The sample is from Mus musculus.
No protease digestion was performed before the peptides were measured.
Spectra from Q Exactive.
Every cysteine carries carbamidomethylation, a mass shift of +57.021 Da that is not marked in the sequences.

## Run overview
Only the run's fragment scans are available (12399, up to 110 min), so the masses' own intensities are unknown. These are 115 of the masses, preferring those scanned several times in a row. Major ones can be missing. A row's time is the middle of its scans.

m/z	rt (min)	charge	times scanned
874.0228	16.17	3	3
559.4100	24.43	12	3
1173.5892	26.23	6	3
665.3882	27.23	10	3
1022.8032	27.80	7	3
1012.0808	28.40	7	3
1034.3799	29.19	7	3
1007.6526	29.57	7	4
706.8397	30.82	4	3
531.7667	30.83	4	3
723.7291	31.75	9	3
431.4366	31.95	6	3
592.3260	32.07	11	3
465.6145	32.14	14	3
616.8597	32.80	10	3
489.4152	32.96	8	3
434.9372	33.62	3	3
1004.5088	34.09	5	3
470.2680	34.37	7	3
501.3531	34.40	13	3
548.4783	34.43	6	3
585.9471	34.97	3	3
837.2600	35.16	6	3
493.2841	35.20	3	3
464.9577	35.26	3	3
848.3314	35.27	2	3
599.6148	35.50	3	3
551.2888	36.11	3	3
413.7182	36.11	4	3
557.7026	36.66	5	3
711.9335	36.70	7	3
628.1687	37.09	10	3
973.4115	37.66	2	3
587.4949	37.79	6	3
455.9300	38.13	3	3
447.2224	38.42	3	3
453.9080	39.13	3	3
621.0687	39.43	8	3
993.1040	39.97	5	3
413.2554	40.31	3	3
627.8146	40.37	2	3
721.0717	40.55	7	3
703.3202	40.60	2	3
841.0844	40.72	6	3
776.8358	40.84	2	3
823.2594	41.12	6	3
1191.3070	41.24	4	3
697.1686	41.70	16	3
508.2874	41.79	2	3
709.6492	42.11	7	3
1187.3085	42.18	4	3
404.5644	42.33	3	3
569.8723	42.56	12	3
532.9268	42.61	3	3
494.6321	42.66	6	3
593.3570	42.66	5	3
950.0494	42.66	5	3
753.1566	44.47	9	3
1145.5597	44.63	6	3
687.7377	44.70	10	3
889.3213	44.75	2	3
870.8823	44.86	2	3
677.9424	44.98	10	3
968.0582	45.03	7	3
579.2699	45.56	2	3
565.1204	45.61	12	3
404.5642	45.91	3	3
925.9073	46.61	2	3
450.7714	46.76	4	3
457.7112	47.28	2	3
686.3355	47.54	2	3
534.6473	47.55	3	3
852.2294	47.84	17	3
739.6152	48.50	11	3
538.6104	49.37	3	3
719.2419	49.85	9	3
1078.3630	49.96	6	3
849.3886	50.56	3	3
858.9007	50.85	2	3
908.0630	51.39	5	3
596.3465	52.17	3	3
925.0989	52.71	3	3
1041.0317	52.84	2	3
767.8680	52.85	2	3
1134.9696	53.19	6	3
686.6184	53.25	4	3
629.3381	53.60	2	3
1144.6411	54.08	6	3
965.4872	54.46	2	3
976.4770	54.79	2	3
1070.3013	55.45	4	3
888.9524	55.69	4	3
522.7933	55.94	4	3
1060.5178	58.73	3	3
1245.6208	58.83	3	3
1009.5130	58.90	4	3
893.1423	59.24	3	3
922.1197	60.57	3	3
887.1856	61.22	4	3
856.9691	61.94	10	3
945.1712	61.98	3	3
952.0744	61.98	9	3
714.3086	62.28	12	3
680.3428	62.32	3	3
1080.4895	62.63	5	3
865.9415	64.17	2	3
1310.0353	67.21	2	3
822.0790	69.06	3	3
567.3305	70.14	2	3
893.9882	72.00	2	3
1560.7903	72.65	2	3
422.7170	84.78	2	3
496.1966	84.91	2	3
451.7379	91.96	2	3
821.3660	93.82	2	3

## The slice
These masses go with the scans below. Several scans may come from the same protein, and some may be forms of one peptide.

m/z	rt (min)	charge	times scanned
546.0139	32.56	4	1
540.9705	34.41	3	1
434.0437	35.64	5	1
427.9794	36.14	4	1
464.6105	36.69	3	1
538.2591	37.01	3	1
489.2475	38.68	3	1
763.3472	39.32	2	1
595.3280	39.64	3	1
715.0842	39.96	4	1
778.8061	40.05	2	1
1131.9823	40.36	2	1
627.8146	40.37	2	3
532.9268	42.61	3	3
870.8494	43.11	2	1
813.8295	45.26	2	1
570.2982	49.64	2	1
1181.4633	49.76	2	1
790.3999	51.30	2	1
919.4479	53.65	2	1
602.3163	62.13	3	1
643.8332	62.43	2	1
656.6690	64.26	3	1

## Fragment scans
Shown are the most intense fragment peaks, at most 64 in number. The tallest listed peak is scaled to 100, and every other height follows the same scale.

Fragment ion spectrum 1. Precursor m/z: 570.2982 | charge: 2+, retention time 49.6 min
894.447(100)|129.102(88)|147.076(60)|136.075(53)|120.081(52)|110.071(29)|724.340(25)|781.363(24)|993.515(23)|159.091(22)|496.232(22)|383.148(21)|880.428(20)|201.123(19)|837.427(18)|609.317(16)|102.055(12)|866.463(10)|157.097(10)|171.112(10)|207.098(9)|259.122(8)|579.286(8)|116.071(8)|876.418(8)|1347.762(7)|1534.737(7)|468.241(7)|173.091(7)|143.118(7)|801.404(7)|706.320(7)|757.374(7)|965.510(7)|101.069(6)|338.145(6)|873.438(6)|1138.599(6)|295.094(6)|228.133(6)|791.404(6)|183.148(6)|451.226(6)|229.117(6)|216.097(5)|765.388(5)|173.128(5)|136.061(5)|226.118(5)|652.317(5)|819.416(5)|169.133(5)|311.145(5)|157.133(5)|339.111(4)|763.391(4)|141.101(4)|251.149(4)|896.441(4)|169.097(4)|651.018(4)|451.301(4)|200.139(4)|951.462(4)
First choice: MNHLIDIGVAG [0.99]
Ions assigned: 110.071 = immonium H, 147.076 = y2, 228.133 = y3-H2O, 383.148 = b3, 496.232 = b4, 609.317 = b5, 724.340 = b6, 819.416 = b7-H2O, 837.427 = b7, 894.447 = b8, 993.515 = b9

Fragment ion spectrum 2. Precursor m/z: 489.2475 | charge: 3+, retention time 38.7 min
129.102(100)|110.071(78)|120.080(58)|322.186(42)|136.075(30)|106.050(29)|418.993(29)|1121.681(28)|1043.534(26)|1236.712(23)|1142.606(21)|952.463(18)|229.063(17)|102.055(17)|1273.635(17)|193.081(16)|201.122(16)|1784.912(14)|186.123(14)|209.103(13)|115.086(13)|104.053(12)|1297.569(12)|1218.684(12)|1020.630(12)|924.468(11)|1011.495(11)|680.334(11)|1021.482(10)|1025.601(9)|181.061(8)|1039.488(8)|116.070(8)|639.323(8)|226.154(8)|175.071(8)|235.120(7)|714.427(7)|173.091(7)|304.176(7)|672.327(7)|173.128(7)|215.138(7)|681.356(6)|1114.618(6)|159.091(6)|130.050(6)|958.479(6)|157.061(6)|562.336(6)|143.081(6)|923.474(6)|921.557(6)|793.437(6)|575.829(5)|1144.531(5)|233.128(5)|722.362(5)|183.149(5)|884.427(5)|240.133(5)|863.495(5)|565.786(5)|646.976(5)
First choice: LAHPYGFTRVMSS [0.99]
Ions assigned: 104.053 = immonium M, 106.050 = y1, 110.071 = immonium H, 120.080 = immonium F, 136.075 = immonium Y, 175.071 = y2-H2O, 193.081 = y2, 201.122 = b4-H2O^2+, 209.103 = internal AH, 235.120 = internal HP, 304.176 = b3-H2O, 322.186 = b3, 639.323 = b6, 672.327 = b12-NH3^2+, 680.334 = y6, 722.362 = internal PYGFTR, 884.427 = y8, 1043.534 = b9, 1114.618 = a10, 1142.606 = b10, 1144.531 = y10, 1273.635 = b11

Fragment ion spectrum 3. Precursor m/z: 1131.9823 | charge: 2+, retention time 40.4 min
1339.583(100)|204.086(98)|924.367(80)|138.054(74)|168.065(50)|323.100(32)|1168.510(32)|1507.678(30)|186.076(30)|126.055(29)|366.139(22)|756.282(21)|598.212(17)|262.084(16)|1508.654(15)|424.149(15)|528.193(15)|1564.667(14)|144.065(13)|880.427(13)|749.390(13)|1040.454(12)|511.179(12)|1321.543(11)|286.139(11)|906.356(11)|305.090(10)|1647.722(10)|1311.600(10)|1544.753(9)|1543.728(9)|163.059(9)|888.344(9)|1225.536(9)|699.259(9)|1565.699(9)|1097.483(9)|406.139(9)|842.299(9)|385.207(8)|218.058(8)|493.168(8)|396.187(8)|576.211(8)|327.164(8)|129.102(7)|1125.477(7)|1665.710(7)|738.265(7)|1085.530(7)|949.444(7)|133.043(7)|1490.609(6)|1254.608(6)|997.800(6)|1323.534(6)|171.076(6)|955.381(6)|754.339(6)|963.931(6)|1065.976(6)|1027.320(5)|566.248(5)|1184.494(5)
First choice: VDAVINHMCGAGNPAGTSSTCGS [0.99]
Ions assigned: 133.043 = immonium C(cam), 218.058 = internal CG, 262.084 = internal TC, 286.139 = b3, 305.090 = y3-H2O, 323.100 = y3, 327.164 = internal PAGT, 385.207 = b4, 406.139 = y4-H2O, 424.149 = y4, 493.168 = y5-H2O, 511.179 = y5, 598.212 = y6, 699.259 = y7, 738.265 = y8-H2O, 749.390 = b7, 754.339 = b15^2+, 756.282 = y8, 880.427 = b8, 906.356 = y10-H2O, 924.367 = y10, 1040.454 = b9, 1097.483 = b10, 1168.510 = b11, 1225.536 = b12, 1339.583 = b13, 1507.678 = b15, 1647.722 = b17-H2O

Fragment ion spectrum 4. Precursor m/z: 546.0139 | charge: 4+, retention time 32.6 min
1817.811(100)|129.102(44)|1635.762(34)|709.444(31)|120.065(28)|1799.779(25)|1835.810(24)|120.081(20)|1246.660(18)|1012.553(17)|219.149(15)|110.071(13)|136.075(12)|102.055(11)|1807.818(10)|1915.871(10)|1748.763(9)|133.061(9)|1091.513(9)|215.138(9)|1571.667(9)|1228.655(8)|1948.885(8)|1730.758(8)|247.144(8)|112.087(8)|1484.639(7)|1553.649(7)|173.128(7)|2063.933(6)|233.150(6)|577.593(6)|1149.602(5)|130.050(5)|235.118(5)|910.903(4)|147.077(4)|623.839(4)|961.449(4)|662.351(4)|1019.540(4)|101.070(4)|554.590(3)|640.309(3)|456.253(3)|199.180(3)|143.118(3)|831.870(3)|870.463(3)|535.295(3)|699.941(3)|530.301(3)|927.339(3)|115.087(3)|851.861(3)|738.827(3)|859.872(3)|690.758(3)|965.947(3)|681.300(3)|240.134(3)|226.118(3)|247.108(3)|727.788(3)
First choice: VFVDNHDNQRGHGAGGSSILT [0.90]
Ions assigned: 101.070 = immonium Q, 102.055 = y1-H2O, 110.071 = immonium H, 112.087 = immonium R-NH3, 120.065 = y1, 120.081 = immonium F, 215.138 = y2-H2O, 219.149 = a2, 233.150 = y2, 247.144 = b2, 554.590 = b16^3+, 738.827 = b13^2+, 965.947 = b19-H2O^2+, 1730.758 = b17-H2O, 1748.763 = b17, 1807.818 = a18, 1817.811 = b18-H2O, 1835.810 = b18, 1948.885 = b19, 2063.933 = y20-H2O

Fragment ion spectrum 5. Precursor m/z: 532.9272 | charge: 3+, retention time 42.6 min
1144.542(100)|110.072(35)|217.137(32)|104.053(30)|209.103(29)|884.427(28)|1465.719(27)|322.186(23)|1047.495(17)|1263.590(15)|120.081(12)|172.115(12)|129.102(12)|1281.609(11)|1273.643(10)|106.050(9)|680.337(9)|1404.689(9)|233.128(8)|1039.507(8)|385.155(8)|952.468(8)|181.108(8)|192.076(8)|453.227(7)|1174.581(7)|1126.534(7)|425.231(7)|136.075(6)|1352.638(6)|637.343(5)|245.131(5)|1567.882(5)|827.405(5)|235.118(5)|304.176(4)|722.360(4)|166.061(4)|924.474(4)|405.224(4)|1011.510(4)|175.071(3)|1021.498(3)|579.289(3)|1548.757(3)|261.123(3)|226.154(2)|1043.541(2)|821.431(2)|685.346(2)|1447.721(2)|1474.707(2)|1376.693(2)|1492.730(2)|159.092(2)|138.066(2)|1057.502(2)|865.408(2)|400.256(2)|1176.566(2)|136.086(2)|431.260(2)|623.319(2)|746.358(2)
Against scan 2, the neutral mass is about 131.04 Da heavier. The peaks in common include scan 2's y1, y6, y8 and y10. Moved by the same mass: scan 2's b3 to 453.227 (b4 here), b9 to 1174.581 (b10 here), b10 to 1273.643 (b11 here), b11 to 1404.689 (b12 here).
First choice: MLAHPYGFTRVMSS [0.99]
Ions assigned: 104.053 = immonium M, 106.050 = y1, 110.072 = immonium H, 120.081 = immonium F, 136.075 = immonium Y, 175.071 = y2-H2O, 181.108 = internal AH-CO, 209.103 = internal AH, 217.137 = a2, 233.128 = internal PY-CO, 235.118 = internal HP, 245.131 = b2, 261.123 = internal PY, 322.186 = internal LAH, 405.224 = internal FTR, 425.231 = a4, 453.227 = b4, 579.289 = y5, 680.337 = y6, 722.360 = internal PYGFTR, 746.358 = b13^2+, 827.405 = y7, 884.427 = y8, 1047.495 = y9, 1126.534 = y10-H2O, 1144.542 = y10, 1174.581 = b10, 1263.590 = y11-H2O, 1273.643 = b11, 1281.609 = y11, 1352.638 = y12, 1376.693 = a12, 1404.689 = b12, 1447.721 = y13-H2O, 1465.719 = y13

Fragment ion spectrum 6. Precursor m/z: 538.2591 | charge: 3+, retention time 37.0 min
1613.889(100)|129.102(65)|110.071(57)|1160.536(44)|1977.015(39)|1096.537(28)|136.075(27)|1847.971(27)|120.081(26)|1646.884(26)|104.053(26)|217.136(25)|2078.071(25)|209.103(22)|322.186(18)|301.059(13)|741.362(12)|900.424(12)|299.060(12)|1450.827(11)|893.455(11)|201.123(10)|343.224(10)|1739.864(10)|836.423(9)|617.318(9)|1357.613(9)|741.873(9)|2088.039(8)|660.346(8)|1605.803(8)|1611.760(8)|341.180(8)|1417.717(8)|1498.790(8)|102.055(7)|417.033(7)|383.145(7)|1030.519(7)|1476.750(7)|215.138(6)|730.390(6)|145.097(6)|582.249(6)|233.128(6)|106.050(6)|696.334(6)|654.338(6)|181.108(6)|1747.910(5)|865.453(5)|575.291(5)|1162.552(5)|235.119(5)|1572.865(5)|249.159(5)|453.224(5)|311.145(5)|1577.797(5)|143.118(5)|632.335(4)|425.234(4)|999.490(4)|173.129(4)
Relative to scan 5, the neutral mass is about 16.00 Da heavier. The peaks in common include scan 5's b4 and y1. Shifted by that mass: scan 5's y6 to 696.334, y8 to 900.424, y10 to 1160.536.
First choice: MLAHPYGFTRVM[+15.9949]SS [0.90]
Ions assigned: 104.053 = immonium M, 106.050 = y1, 110.071 = immonium H, 120.081 = immonium F, 136.075 = immonium Y, 217.136 = a2, 322.186 = internal LAH, 425.234 = a4, 453.224 = b4, 632.335 = y6-CH4SO, 696.334 = y6, 741.362 = y13^2+, 836.423 = y8-CH4SO, 900.424 = y8, 999.490 = y9-CH4SO, 1096.537 = y10-CH4SO, 1160.536 = y10, 1417.717 = y13-CH4SO

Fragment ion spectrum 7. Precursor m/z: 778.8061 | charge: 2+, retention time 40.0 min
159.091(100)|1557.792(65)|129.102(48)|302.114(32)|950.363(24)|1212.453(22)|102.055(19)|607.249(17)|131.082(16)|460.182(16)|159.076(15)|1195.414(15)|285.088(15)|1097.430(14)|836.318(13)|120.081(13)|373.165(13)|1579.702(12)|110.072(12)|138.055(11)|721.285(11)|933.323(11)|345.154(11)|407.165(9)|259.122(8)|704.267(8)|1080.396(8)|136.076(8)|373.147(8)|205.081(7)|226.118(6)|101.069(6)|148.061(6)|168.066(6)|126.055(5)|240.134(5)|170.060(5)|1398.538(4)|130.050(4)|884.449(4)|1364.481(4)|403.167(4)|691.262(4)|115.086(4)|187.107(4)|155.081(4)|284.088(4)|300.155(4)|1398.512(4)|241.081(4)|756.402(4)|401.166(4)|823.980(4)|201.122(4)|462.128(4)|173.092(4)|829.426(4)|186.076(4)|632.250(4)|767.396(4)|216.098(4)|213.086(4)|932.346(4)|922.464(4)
First choice: SAWDFNDNKCNGE [0.99]
Ions assigned: 102.055 = immonium E, 120.081 = immonium F, 130.050 = y1-H2O, 131.082 = a2, 148.061 = y1, 159.076 = b2, 159.091 = immonium W, 205.081 = y2, 302.114 = internal WD, 345.154 = b3, 373.147 = internal AWD, 460.182 = b4, 462.128 = y4-NH3, 607.249 = b5, 691.262 = y11-NH3^2+, 704.267 = b6-NH3, 721.285 = b6, 836.318 = b7, 932.346 = b8-H2O, 933.323 = b8-NH3, 950.363 = b8, 1080.396 = y9-NH3, 1097.430 = y9, 1195.414 = y10-NH3, 1212.453 = y10, 1398.538 = y11

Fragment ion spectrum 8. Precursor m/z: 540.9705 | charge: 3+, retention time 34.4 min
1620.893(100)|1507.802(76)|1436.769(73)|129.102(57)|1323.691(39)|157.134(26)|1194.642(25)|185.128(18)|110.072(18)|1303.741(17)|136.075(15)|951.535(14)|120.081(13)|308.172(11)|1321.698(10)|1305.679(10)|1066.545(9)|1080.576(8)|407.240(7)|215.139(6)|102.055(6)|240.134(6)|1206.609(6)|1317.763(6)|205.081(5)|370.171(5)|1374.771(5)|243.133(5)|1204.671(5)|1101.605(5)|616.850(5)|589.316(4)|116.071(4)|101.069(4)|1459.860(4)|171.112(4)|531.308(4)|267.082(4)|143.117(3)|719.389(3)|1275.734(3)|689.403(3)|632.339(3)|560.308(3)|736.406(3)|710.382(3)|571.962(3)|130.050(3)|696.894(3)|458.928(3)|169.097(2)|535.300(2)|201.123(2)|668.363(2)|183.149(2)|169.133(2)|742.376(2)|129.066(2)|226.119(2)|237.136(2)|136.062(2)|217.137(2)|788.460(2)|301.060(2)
First choice: LALEKDYVRTKVAD [0.99]
Ions assigned: 102.055 = immonium E, 136.075 = immonium Y, 143.117 = internal VA-CO, 157.134 = a2, 171.112 = internal VA, 185.128 = b2, 205.081 = y2, 215.139 = internal LE-CO, 243.133 = internal LE, 535.300 = p-NH3^3+, 589.316 = y10-NH3^2+, 710.382 = y12-NH3^2+, 788.460 = y7, 951.535 = y8, 1066.545 = y9, 1194.642 = y10, 1305.679 = y11-H2O, 1317.763 = b11, 1323.691 = y11, 1436.769 = y12, 1507.802 = y13, 1620.893 = p

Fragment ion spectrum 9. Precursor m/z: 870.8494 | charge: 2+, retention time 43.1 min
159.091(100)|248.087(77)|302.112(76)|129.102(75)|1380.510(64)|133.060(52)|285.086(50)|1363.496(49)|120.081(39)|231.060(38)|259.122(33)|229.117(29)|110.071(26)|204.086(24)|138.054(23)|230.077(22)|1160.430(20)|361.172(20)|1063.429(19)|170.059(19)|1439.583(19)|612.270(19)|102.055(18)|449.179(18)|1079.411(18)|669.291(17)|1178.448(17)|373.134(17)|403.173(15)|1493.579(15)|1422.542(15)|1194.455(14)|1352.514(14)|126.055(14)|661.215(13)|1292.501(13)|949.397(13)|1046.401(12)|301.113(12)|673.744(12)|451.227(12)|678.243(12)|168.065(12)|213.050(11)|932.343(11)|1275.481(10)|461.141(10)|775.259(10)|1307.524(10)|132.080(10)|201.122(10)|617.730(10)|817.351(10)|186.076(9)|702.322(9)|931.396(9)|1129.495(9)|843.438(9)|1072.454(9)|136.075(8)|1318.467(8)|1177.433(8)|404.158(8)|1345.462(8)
First choice: WDFNDNKCNGEIDN [0.99]
Ions assigned: 102.055 = immonium E, 120.081 = immonium F, 133.060 = y1, 159.091 = immonium W, 201.122 = internal ID-CO, 229.117 = internal ID, 230.077 = y2-H2O, 231.060 = y2-NH3, 248.087 = y2, 301.113 = internal NGE, 302.112 = b2, 361.172 = y3, 403.173 = internal NKC, 449.179 = b3, 461.141 = internal CNGE, 617.730 = b10-NH3^2+, 661.215 = b5-NH3, 678.243 = b5, 775.259 = b6-NH3, 931.396 = y8-H2O, 949.397 = y8, 1046.401 = y9-NH3, 1063.429 = y9, 1177.433 = b9-NH3, 1178.448 = y10, 1194.455 = b9, 1275.481 = y11-NH3, 1292.501 = y11, 1363.496 = b11-NH3, 1380.510 = b11, 1422.542 = y12-NH3, 1439.583 = y12, 1493.579 = b12

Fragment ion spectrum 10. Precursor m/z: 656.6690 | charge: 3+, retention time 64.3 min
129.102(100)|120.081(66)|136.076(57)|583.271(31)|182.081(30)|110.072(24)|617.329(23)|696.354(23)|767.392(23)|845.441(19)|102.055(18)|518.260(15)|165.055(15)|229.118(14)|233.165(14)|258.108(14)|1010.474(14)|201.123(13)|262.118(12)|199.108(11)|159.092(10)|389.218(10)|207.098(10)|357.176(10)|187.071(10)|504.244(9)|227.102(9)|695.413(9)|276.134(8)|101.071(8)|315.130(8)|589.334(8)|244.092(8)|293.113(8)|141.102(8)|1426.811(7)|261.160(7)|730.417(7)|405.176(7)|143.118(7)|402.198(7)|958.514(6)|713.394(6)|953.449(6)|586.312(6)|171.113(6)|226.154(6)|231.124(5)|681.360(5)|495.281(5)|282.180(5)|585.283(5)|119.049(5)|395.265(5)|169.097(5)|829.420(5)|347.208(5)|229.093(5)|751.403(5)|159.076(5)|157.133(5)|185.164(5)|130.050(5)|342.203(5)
First choice: IFQEVIDLGGEAIKGSEY [0.99]
Ions assigned: 101.071 = immonium Q, 102.055 = immonium E, 120.081 = immonium F, 136.076 = immonium Y, 143.118 = internal LG-CO, 159.076 = internal GE-CO, 171.113 = internal LG, 182.081 = y1, 187.071 = internal GE, 201.123 = internal EV-CO, 229.118 = internal EV, 233.165 = a2, 244.092 = internal GGE, 258.108 = internal QE, 261.160 = b2, 276.134 = internal FQ, 293.113 = y2-H2O, 315.130 = internal GGEA, 342.203 = internal EVI, 357.176 = internal QEV, 389.218 = b3, 402.198 = internal KGSE, 405.176 = internal FQE, 504.244 = internal FQEV, 518.260 = b4, 583.271 = y5, 589.334 = a5, 617.329 = b5, 696.354 = y6, 730.417 = b6, 767.392 = y7, 845.441 = b7, 953.449 = y9, 958.514 = b8, 1010.474 = y10

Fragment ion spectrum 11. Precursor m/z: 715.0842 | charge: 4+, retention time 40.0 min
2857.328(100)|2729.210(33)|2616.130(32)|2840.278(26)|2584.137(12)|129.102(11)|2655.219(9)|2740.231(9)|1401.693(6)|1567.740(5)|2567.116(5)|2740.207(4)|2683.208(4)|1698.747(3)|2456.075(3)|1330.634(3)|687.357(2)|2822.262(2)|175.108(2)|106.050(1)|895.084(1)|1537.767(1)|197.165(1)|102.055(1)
First choice: KICTRSGNEDEFRDMVTRCNNVGV [0.90]
Ions assigned: 102.055 = immonium E, 175.108 = y2, 1567.740 = y13, 2567.116 = b21-NH3, 2584.137 = b21, 2616.130 = y22, 2655.219 = a22, 2683.208 = b22, 2729.210 = y23, 2740.231 = b23

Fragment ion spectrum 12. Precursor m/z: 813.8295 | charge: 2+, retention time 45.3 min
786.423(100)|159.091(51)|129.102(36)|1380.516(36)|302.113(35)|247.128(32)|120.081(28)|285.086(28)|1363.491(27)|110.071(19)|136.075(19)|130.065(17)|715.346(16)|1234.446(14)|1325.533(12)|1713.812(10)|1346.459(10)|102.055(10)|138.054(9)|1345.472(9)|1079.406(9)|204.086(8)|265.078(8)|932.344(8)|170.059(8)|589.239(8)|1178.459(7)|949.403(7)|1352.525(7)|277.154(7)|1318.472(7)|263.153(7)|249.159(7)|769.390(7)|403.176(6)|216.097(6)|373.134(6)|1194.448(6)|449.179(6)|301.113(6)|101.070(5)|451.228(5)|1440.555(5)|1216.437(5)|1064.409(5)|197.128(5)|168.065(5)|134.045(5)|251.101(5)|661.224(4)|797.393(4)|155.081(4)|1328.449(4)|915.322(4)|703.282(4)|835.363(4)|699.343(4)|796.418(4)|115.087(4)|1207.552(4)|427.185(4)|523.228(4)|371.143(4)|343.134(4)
Compared with scan 9, this peptide measures about 114.04 Da lighter. Shared peaks include that scan's b2, b3, b9 and b11. Shifted by that mass: scan 9's y2 to 134.045 (y1 here), y3 to 247.128 (y2 here), y8 to 835.363 (y7 here), y9 to 949.403 (y8 here), y10 to 1064.409 (y9 here).
First choice: WDFNDNKCNGEID [0.99]
Ions assigned: 102.055 = immonium E, 120.081 = immonium F, 134.045 = y1, 159.091 = immonium W, 247.128 = y2, 301.113 = internal NGE, 302.113 = b2, 403.176 = internal NKC, 449.179 = b3, 661.224 = b5-NH3, 835.363 = y7, 949.403 = y8, 1064.409 = y9, 1178.459 = y10, 1194.448 = b9, 1234.446 = b10-NH3, 1325.533 = y11, 1352.525 = a11, 1363.491 = b11-NH3, 1380.516 = b11, 1440.555 = y12

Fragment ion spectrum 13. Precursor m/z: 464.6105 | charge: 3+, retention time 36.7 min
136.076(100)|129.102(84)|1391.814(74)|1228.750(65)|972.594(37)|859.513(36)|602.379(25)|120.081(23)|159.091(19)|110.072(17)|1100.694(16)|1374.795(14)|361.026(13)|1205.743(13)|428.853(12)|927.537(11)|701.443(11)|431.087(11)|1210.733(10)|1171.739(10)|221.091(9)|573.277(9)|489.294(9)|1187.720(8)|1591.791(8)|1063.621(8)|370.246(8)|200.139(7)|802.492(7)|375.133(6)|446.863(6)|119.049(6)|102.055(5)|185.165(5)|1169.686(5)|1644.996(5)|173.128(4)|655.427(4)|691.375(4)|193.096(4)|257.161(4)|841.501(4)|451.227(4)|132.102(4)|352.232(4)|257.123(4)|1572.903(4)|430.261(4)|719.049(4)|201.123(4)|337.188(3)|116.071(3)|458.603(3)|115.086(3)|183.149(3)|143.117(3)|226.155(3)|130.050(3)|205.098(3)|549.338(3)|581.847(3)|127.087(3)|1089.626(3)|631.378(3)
First choice: YGAKLGTVIRKW [0.99]
Ions assigned: 136.076 = immonium Y, 159.091 = immonium W, 173.128 = internal TV-CO, 193.096 = a2, 200.139 = internal AK, 201.123 = internal TV, 205.098 = y1, 221.091 = b2, 257.161 = internal GAK, 337.188 = b7-H2O^2+, 370.246 = internal GAKL, 430.261 = y7^2+, 458.603 = p-H2O^3+, 489.294 = y3, 602.379 = y4, 691.375 = b7, 701.443 = y5, 802.492 = y6, 841.501 = y7-H2O, 859.513 = y7, 972.594 = y8, 1100.694 = y9, 1171.739 = y10, 1187.720 = b11, 1210.733 = y11-H2O, 1228.750 = y11, 1391.814 = p

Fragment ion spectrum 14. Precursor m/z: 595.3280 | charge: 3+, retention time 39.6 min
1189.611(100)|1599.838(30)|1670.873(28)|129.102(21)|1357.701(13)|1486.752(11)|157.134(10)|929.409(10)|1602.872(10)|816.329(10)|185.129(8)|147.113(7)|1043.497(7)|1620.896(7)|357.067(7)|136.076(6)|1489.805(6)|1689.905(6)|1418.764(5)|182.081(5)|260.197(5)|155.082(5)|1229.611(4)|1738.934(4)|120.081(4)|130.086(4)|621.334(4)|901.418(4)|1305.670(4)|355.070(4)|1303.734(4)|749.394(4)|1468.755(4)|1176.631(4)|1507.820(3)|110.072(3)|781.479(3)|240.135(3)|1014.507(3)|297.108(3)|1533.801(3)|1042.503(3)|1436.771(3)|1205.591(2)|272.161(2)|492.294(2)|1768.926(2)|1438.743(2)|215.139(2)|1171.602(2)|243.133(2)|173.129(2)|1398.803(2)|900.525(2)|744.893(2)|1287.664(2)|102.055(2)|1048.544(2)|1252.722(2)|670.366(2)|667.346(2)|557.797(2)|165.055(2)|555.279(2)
Against scan 8, this peptide measures about 163.07 Da heavier. Shared peaks include that scan's b2. Shifted by that mass: that scan's y9 to 1229.611 (y10 here), y10 to 1357.701 (y11 here), y11 to 1486.752 (y12 here), y12 to 1599.838 (y13 here), y13 to 1670.873 (y14 here).
First choice: LALEKDYVRTKVADY [0.90]
Ions assigned: 102.055 = immonium E, 136.076 = immonium Y, 157.134 = a2, 182.081 = y1, 185.129 = b2, 297.108 = y2, 557.797 = y9^2+, 1229.611 = y10, 1357.701 = y11, 1398.803 = b12-H2O, 1468.755 = y12-H2O, 1486.752 = y12, 1599.838 = y13, 1602.872 = b14, 1670.873 = y14

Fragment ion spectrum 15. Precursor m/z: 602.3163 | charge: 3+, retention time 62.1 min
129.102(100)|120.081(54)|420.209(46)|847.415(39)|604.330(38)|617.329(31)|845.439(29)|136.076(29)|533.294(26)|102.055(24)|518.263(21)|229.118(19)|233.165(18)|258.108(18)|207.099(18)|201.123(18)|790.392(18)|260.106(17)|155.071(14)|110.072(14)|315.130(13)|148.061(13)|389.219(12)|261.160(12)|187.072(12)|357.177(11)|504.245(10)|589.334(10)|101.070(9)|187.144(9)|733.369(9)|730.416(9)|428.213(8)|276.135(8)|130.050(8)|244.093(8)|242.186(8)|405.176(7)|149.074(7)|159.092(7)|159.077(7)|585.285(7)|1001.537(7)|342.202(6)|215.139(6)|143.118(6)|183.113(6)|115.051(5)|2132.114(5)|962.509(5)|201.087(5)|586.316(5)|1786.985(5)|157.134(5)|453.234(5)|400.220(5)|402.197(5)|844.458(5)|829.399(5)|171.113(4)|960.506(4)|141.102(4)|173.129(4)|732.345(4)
Relative to scan 10, this peptide measures about 163.06 Da lighter. The peaks in common include that scan's b2, b3, b4, b5, b6 and b7. Moved by the same mass: scan 10's y5 to 420.209 (y4 here), y6 to 533.294 (y5 here), y7 to 604.330 (y6 here), y9 to 790.392 (y8 here), y10 to 847.415 (y9 here).
First choice: IFQEVIDLGGEAIKGSE [0.99]
Ions assigned: 101.070 = immonium Q, 102.055 = immonium E, 115.051 = internal GG, 120.081 = immonium F, 130.050 = y1-H2O, 143.118 = internal LG-CO, 148.061 = y1, 159.077 = internal GE-CO, 171.113 = internal LG, 187.072 = internal GE, 201.087 = internal EA, 201.123 = internal EV-CO, 229.118 = internal EV, 233.165 = a2, 242.186 = internal IK, 244.093 = internal GGE, 258.108 = internal QE, 261.160 = b2, 276.135 = internal FQ, 315.130 = internal GGEA, 342.202 = internal EVI, 357.177 = internal QEV, 389.219 = b3, 402.197 = y4-H2O, 405.176 = internal FQE, 420.209 = y4, 504.245 = internal FQEV, 518.263 = b4, 533.294 = y5, 586.316 = y6-H2O, 589.334 = a5, 604.330 = y6, 617.329 = b5, 730.416 = b6, 733.369 = y7, 790.392 = y8, 829.399 = y9-H2O, 845.439 = b7, 847.415 = y9, 960.506 = y10

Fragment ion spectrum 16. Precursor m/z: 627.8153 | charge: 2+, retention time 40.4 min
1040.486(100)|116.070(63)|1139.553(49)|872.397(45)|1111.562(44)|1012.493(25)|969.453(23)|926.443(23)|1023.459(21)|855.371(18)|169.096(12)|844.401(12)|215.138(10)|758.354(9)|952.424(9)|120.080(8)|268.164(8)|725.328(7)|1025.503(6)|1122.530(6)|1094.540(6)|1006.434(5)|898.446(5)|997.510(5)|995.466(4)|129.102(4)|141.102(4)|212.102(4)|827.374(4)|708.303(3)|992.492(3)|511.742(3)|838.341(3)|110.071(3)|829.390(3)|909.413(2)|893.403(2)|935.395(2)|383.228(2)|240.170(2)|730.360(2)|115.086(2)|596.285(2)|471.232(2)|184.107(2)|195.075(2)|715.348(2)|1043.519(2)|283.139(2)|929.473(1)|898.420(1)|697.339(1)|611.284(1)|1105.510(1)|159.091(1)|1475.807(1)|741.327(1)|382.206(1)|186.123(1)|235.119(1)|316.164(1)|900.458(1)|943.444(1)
First choice: NPNNREFPAVP [0.99]
Ions assigned: 116.070 = y1, 120.080 = immonium F, 141.102 = internal PA-CO, 169.096 = internal PA, 184.107 = a2, 195.075 = b2-NH3, 212.102 = b2, 215.138 = y2, 268.164 = y3-H2O, 316.164 = internal FPA, 383.228 = y4, 511.742 = b9-H2O^2+, 596.285 = b5, 611.284 = internal PNNRE, 697.339 = a6, 708.303 = b6-NH3, 725.328 = b6, 758.354 = internal PNNREF, 844.401 = a7, 855.371 = b7-NH3, 872.397 = b7, 929.473 = y8, 952.424 = b8-NH3, 969.453 = b8, 1012.493 = a9, 1023.459 = b9-NH3, 1025.503 = y9-H2O, 1040.486 = b9, 1043.519 = y9, 1111.562 = a10, 1122.530 = b10-NH3, 1139.553 = b10

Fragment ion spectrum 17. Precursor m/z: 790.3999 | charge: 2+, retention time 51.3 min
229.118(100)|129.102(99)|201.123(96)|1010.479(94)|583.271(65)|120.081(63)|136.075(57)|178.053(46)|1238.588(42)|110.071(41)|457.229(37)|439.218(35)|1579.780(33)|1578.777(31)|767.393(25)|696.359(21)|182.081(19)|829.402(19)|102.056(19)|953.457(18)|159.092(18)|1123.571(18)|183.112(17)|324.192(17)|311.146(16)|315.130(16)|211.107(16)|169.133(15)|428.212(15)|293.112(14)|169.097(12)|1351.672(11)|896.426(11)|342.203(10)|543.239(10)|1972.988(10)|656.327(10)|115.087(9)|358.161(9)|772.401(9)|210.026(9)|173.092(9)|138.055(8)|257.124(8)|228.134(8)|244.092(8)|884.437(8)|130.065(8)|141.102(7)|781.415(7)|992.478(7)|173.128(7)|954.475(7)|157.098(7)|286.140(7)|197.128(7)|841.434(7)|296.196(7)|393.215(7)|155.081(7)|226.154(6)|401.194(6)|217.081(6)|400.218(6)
Relative to scan 10, the neutral mass is about 388.20 Da lighter. Shared peaks include that scan's y1, y5, y6, y7, y9 and y10.
First choice: EVIDLGGEAIKGSEY [0.99]
Ions assigned: 102.056 = a1, 136.075 = immonium Y, 182.081 = y1, 201.123 = a2, 211.107 = b2-H2O, 217.081 = internal SE, 228.134 = internal LGG, 229.118 = b2, 244.092 = internal GGE, 286.140 = internal DLG, 293.112 = y2-H2O, 315.130 = internal GGEA, 324.192 = b3-H2O, 342.203 = b3, 439.218 = b4-H2O, 457.229 = b4, 583.271 = y5, 696.359 = y6, 767.393 = y7, 884.437 = b9, 953.457 = y9, 1010.479 = y10, 1123.571 = y11, 1238.588 = y12, 1351.672 = y13, 1579.780 = p

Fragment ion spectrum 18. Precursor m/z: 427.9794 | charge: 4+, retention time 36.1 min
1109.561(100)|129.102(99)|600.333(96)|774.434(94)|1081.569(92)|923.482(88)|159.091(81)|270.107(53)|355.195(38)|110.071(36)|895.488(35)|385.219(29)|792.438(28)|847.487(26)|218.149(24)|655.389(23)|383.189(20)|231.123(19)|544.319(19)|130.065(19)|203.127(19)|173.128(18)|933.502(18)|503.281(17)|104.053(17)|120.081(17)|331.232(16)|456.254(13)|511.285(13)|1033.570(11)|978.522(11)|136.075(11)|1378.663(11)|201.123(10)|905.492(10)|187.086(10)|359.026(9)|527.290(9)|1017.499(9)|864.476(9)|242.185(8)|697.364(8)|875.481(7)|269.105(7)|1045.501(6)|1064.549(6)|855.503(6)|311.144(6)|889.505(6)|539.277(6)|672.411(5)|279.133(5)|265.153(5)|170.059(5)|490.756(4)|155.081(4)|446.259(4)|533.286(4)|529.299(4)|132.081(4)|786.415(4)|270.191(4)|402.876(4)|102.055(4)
First choice: RLDAAKHMWPGDIKA [0.99]
Ions assigned: 104.053 = immonium M, 110.071 = immonium H, 155.081 = internal PG, 159.091 = immonium W, 201.123 = y2-NH3, 218.149 = y2, 242.185 = internal IK, 269.105 = internal HM, 270.107 = internal PGD, 270.191 = b2, 331.232 = y3, 383.189 = internal PGDI, 385.219 = b3, 402.876 = b10^3+, 446.259 = y4, 456.254 = b4, 503.281 = y5, 511.285 = internal PGDIK, 527.290 = b5, 600.333 = y6, 655.389 = b6, 774.434 = b7-H2O, 786.415 = y7, 792.438 = b7, 895.488 = a8, 923.482 = b8, 1081.569 = a9, 1109.561 = b9, 1378.663 = b12

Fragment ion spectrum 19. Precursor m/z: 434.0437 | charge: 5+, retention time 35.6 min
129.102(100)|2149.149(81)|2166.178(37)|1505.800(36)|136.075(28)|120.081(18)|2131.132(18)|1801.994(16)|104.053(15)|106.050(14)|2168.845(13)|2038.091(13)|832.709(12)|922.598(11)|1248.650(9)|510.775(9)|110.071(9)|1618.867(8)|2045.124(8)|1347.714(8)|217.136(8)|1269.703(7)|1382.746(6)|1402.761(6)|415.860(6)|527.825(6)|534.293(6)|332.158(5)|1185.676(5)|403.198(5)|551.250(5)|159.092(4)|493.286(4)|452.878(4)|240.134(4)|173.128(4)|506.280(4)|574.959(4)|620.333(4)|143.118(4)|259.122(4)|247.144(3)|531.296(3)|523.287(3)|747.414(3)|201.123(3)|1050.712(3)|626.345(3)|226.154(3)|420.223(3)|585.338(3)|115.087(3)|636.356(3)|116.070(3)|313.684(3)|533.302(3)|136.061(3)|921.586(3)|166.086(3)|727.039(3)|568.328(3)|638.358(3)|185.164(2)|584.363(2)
First choice: KYGAKLGTVIRKWNGEKMS [0.99]
Ions assigned: 104.053 = immonium M, 106.050 = y1, 136.075 = immonium Y, 159.092 = immonium W, 332.158 = b3-NH3, 403.198 = b4-NH3, 420.223 = b4, 531.296 = b5-NH3, 551.250 = y5, 584.363 = internal IRKW, 1248.650 = y10, 1347.714 = y11, 1505.800 = y13, 1618.867 = y14, 1801.994 = b16, 2038.091 = y18, 2166.178 = p

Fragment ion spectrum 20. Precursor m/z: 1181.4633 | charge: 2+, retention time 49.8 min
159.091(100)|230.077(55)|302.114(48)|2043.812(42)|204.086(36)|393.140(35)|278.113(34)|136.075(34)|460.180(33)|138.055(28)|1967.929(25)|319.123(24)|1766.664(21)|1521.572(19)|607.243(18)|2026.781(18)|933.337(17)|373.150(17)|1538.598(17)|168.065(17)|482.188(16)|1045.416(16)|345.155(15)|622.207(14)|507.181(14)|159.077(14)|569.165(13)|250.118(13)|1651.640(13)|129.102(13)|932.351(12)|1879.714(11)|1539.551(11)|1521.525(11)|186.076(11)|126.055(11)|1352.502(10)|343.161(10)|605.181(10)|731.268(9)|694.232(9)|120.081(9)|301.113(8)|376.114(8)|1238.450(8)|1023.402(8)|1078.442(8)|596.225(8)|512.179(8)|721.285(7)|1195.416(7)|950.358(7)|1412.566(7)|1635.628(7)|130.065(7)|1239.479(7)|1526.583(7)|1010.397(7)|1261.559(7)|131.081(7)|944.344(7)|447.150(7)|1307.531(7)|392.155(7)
Relative to scan 7, this peptide measures about 805.31 Da heavier. Recurring here: that scan's b2, b3, b4, b5, b6 and b8. Shifted by that mass: that scan's y2 to 1010.397 (y9 here).
First choice: SAWDFNDNKCNGEIDNYNDA [0.90]
Ions assigned: 120.081 = immonium F, 131.081 = a2, 136.075 = immonium Y, 159.077 = b2, 159.091 = immonium W, 230.077 = internal ND, 250.118 = internal NY-CO, 278.113 = internal NY, 301.113 = y3-H2O, 302.114 = internal WD, 319.123 = y3, 343.161 = internal IDN, 345.155 = b3, 373.150 = internal AWD, 392.155 = internal NYN, 393.140 = internal DNY, 460.180 = b4, 482.188 = y4, 507.181 = internal DNYN, 596.225 = y5, 607.243 = b5, 694.232 = y6-NH3, 721.285 = b6, 932.351 = b8-H2O, 933.337 = b8-NH3, 950.358 = b8, 1010.397 = y9, 1078.442 = b9, 1352.502 = b11, 1412.566 = y12, 1521.572 = b13-NH3, 1526.583 = y13, 1538.598 = b13, 1651.640 = b14, 1766.664 = b15, 2026.781 = b17-NH3, 2043.812 = b17

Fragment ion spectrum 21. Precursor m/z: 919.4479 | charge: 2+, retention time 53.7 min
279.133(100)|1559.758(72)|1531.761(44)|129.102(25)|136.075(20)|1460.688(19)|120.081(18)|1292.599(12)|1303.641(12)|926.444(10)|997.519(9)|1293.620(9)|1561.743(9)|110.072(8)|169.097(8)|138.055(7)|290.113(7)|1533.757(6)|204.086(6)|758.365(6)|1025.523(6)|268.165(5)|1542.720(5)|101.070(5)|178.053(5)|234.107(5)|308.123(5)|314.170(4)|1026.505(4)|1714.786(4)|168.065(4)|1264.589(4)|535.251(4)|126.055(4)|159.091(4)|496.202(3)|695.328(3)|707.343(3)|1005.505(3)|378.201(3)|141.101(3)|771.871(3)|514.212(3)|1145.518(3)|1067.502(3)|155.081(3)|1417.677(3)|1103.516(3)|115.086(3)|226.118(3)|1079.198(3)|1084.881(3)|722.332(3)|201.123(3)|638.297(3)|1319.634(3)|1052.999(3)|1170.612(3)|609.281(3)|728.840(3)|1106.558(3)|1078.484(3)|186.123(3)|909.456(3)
First choice: GSYLNPNNREFPAVPY [0.99]
Ions assigned: 120.081 = immonium F, 136.075 = immonium Y, 141.101 = internal PA-CO, 169.097 = internal PA, 268.165 = internal PAV, 279.133 = y2, 290.113 = b3-H2O, 308.123 = b3, 378.201 = y3, 535.251 = b5, 695.328 = b12^2+, 722.332 = b13-NH3^2+, 771.871 = b14-NH3^2+, 1292.599 = b11, 1303.641 = y11, 1417.677 = y12, 1460.688 = b13, 1531.761 = a14, 1542.720 = b14-NH3, 1559.758 = b14

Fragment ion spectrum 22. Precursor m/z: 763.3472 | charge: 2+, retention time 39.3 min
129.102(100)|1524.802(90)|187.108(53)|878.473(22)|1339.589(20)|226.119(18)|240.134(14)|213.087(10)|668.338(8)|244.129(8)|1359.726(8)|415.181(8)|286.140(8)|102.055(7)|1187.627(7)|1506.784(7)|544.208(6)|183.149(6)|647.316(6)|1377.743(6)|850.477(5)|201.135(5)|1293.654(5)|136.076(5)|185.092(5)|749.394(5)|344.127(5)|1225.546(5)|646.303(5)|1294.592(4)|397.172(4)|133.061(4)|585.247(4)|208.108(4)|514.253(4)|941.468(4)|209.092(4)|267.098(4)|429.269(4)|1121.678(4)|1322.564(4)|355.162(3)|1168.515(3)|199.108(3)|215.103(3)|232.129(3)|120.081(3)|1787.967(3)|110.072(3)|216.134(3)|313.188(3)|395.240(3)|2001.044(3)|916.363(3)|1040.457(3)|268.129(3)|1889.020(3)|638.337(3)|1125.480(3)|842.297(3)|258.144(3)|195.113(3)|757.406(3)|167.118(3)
Compared with scan 3, the neutral mass is about 737.27 Da lighter. The peaks in common include that scan's b3, b7, b9, b11, b12 and b13.
First choice: VDAVINHMCGAGNPA [0.99]
Ions assigned: 110.072 = immonium H, 187.108 = y2, 215.103 = b2, 258.144 = a3, 268.129 = b3-H2O, 286.140 = b3, 749.394 = b7, 1040.457 = b9, 1168.515 = b11, 1225.546 = b12, 1322.564 = b13-NH3, 1339.589 = b13

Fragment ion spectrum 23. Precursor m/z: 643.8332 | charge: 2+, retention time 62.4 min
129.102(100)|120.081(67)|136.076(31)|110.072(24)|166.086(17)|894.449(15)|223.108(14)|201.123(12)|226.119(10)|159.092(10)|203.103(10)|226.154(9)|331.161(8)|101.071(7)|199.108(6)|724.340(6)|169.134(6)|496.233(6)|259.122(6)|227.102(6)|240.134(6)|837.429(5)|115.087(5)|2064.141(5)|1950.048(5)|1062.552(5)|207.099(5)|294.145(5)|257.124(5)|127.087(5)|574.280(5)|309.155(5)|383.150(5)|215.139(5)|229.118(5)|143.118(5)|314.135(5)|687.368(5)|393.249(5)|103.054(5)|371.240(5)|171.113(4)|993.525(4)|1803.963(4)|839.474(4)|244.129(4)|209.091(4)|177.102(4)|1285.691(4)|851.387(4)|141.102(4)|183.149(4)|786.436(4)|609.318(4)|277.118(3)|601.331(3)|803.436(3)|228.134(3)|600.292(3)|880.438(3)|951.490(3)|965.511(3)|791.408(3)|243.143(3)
Compared with scan 1, this peptide measures about 147.07 Da heavier. Shared peaks include that scan's b3, b4, b5, b6, b7, b8 and b9. Moved by the same mass: scan 1's y2 to 294.145 (y3 here).
First choice: MNHLIDIGVAGF [0.99]
Ions assigned: 110.072 = immonium H, 120.081 = immonium F, 166.086 = y1, 223.108 = y2, 228.134 = internal GVA, 294.145 = y3, 383.150 = b3, 496.233 = b4, 609.318 = b5, 724.340 = b6, 837.429 = b7, 894.449 = b8, 993.525 = b9

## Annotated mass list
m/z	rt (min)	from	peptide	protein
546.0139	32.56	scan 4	VFVDNHDNQRGHGAGGSSILT	Amy2a5
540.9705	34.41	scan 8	LALEKDYVRTKVAD	Amy2a5 (or a close relative)
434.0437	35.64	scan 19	KYGAKLGTVIRKWNGEKMS	Amy2a5
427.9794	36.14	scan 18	RLDAAKHMWPGDIKA	Amy2a5
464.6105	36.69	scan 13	YGAKLGTVIRKW	Amy2a5
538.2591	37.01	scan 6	MLAHPYGFTRVM[+15.9949]SS	Amy2a5 (or a close relative)
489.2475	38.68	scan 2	LAHPYGFTRVMSS	Amy2a5 (or a close relative)
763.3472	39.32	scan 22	VDAVINHMCGAGNPA	Amy2a5
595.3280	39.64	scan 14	LALEKDYVRTKVADY	Amy2a5 (or a close relative)
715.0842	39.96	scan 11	KICTRSGNEDEFRDMVTRCNNVGV	Amy2a5
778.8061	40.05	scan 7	SAWDFNDNKCNGE	Amy2a5
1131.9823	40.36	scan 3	VDAVINHMCGAGNPAGTSSTCGS	Amy2a5
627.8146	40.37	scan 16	NPNNREFPAVP	Amy2a5
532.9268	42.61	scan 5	MLAHPYGFTRVMSS	Amy2a5 (or a close relative)
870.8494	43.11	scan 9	WDFNDNKCNGEIDN	Amy2a5
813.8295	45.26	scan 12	WDFNDNKCNGEID	Amy2a5
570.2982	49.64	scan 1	MNHLIDIGVAG	Amy2a5 (or a close relative)
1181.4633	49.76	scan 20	SAWDFNDNKCNGEIDNYNDA	Amy2a5
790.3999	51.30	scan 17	EVIDLGGEAIKGSEY	Amy2a5
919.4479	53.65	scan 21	GSYLNPNNREFPAVPY	Amy2a5
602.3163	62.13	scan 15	IFQEVIDLGGEAIKGSE	Amy2a5
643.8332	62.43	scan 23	MNHLIDIGVAGF	Amy2a5 (or a close relative)
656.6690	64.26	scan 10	IFQEVIDLGGEAIKGSEY	Amy2a5

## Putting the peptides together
- Scans 1, 2, 3, 4, 5, 6, 7, 8, 9, 10, 11, 12, 13, 14, 15, 16, 17, 18, 19, 20, 21, 22 and 23: 22 peptides of Pancreatic alpha-amylase 2a5 (Amy2a5, P00688). These scans cover residues 83-106, 110-166, 180-221, 242-259, 269-287, 306-326 and 340-353 of its 508 residues. 6 of the peptides could also come from a close relative.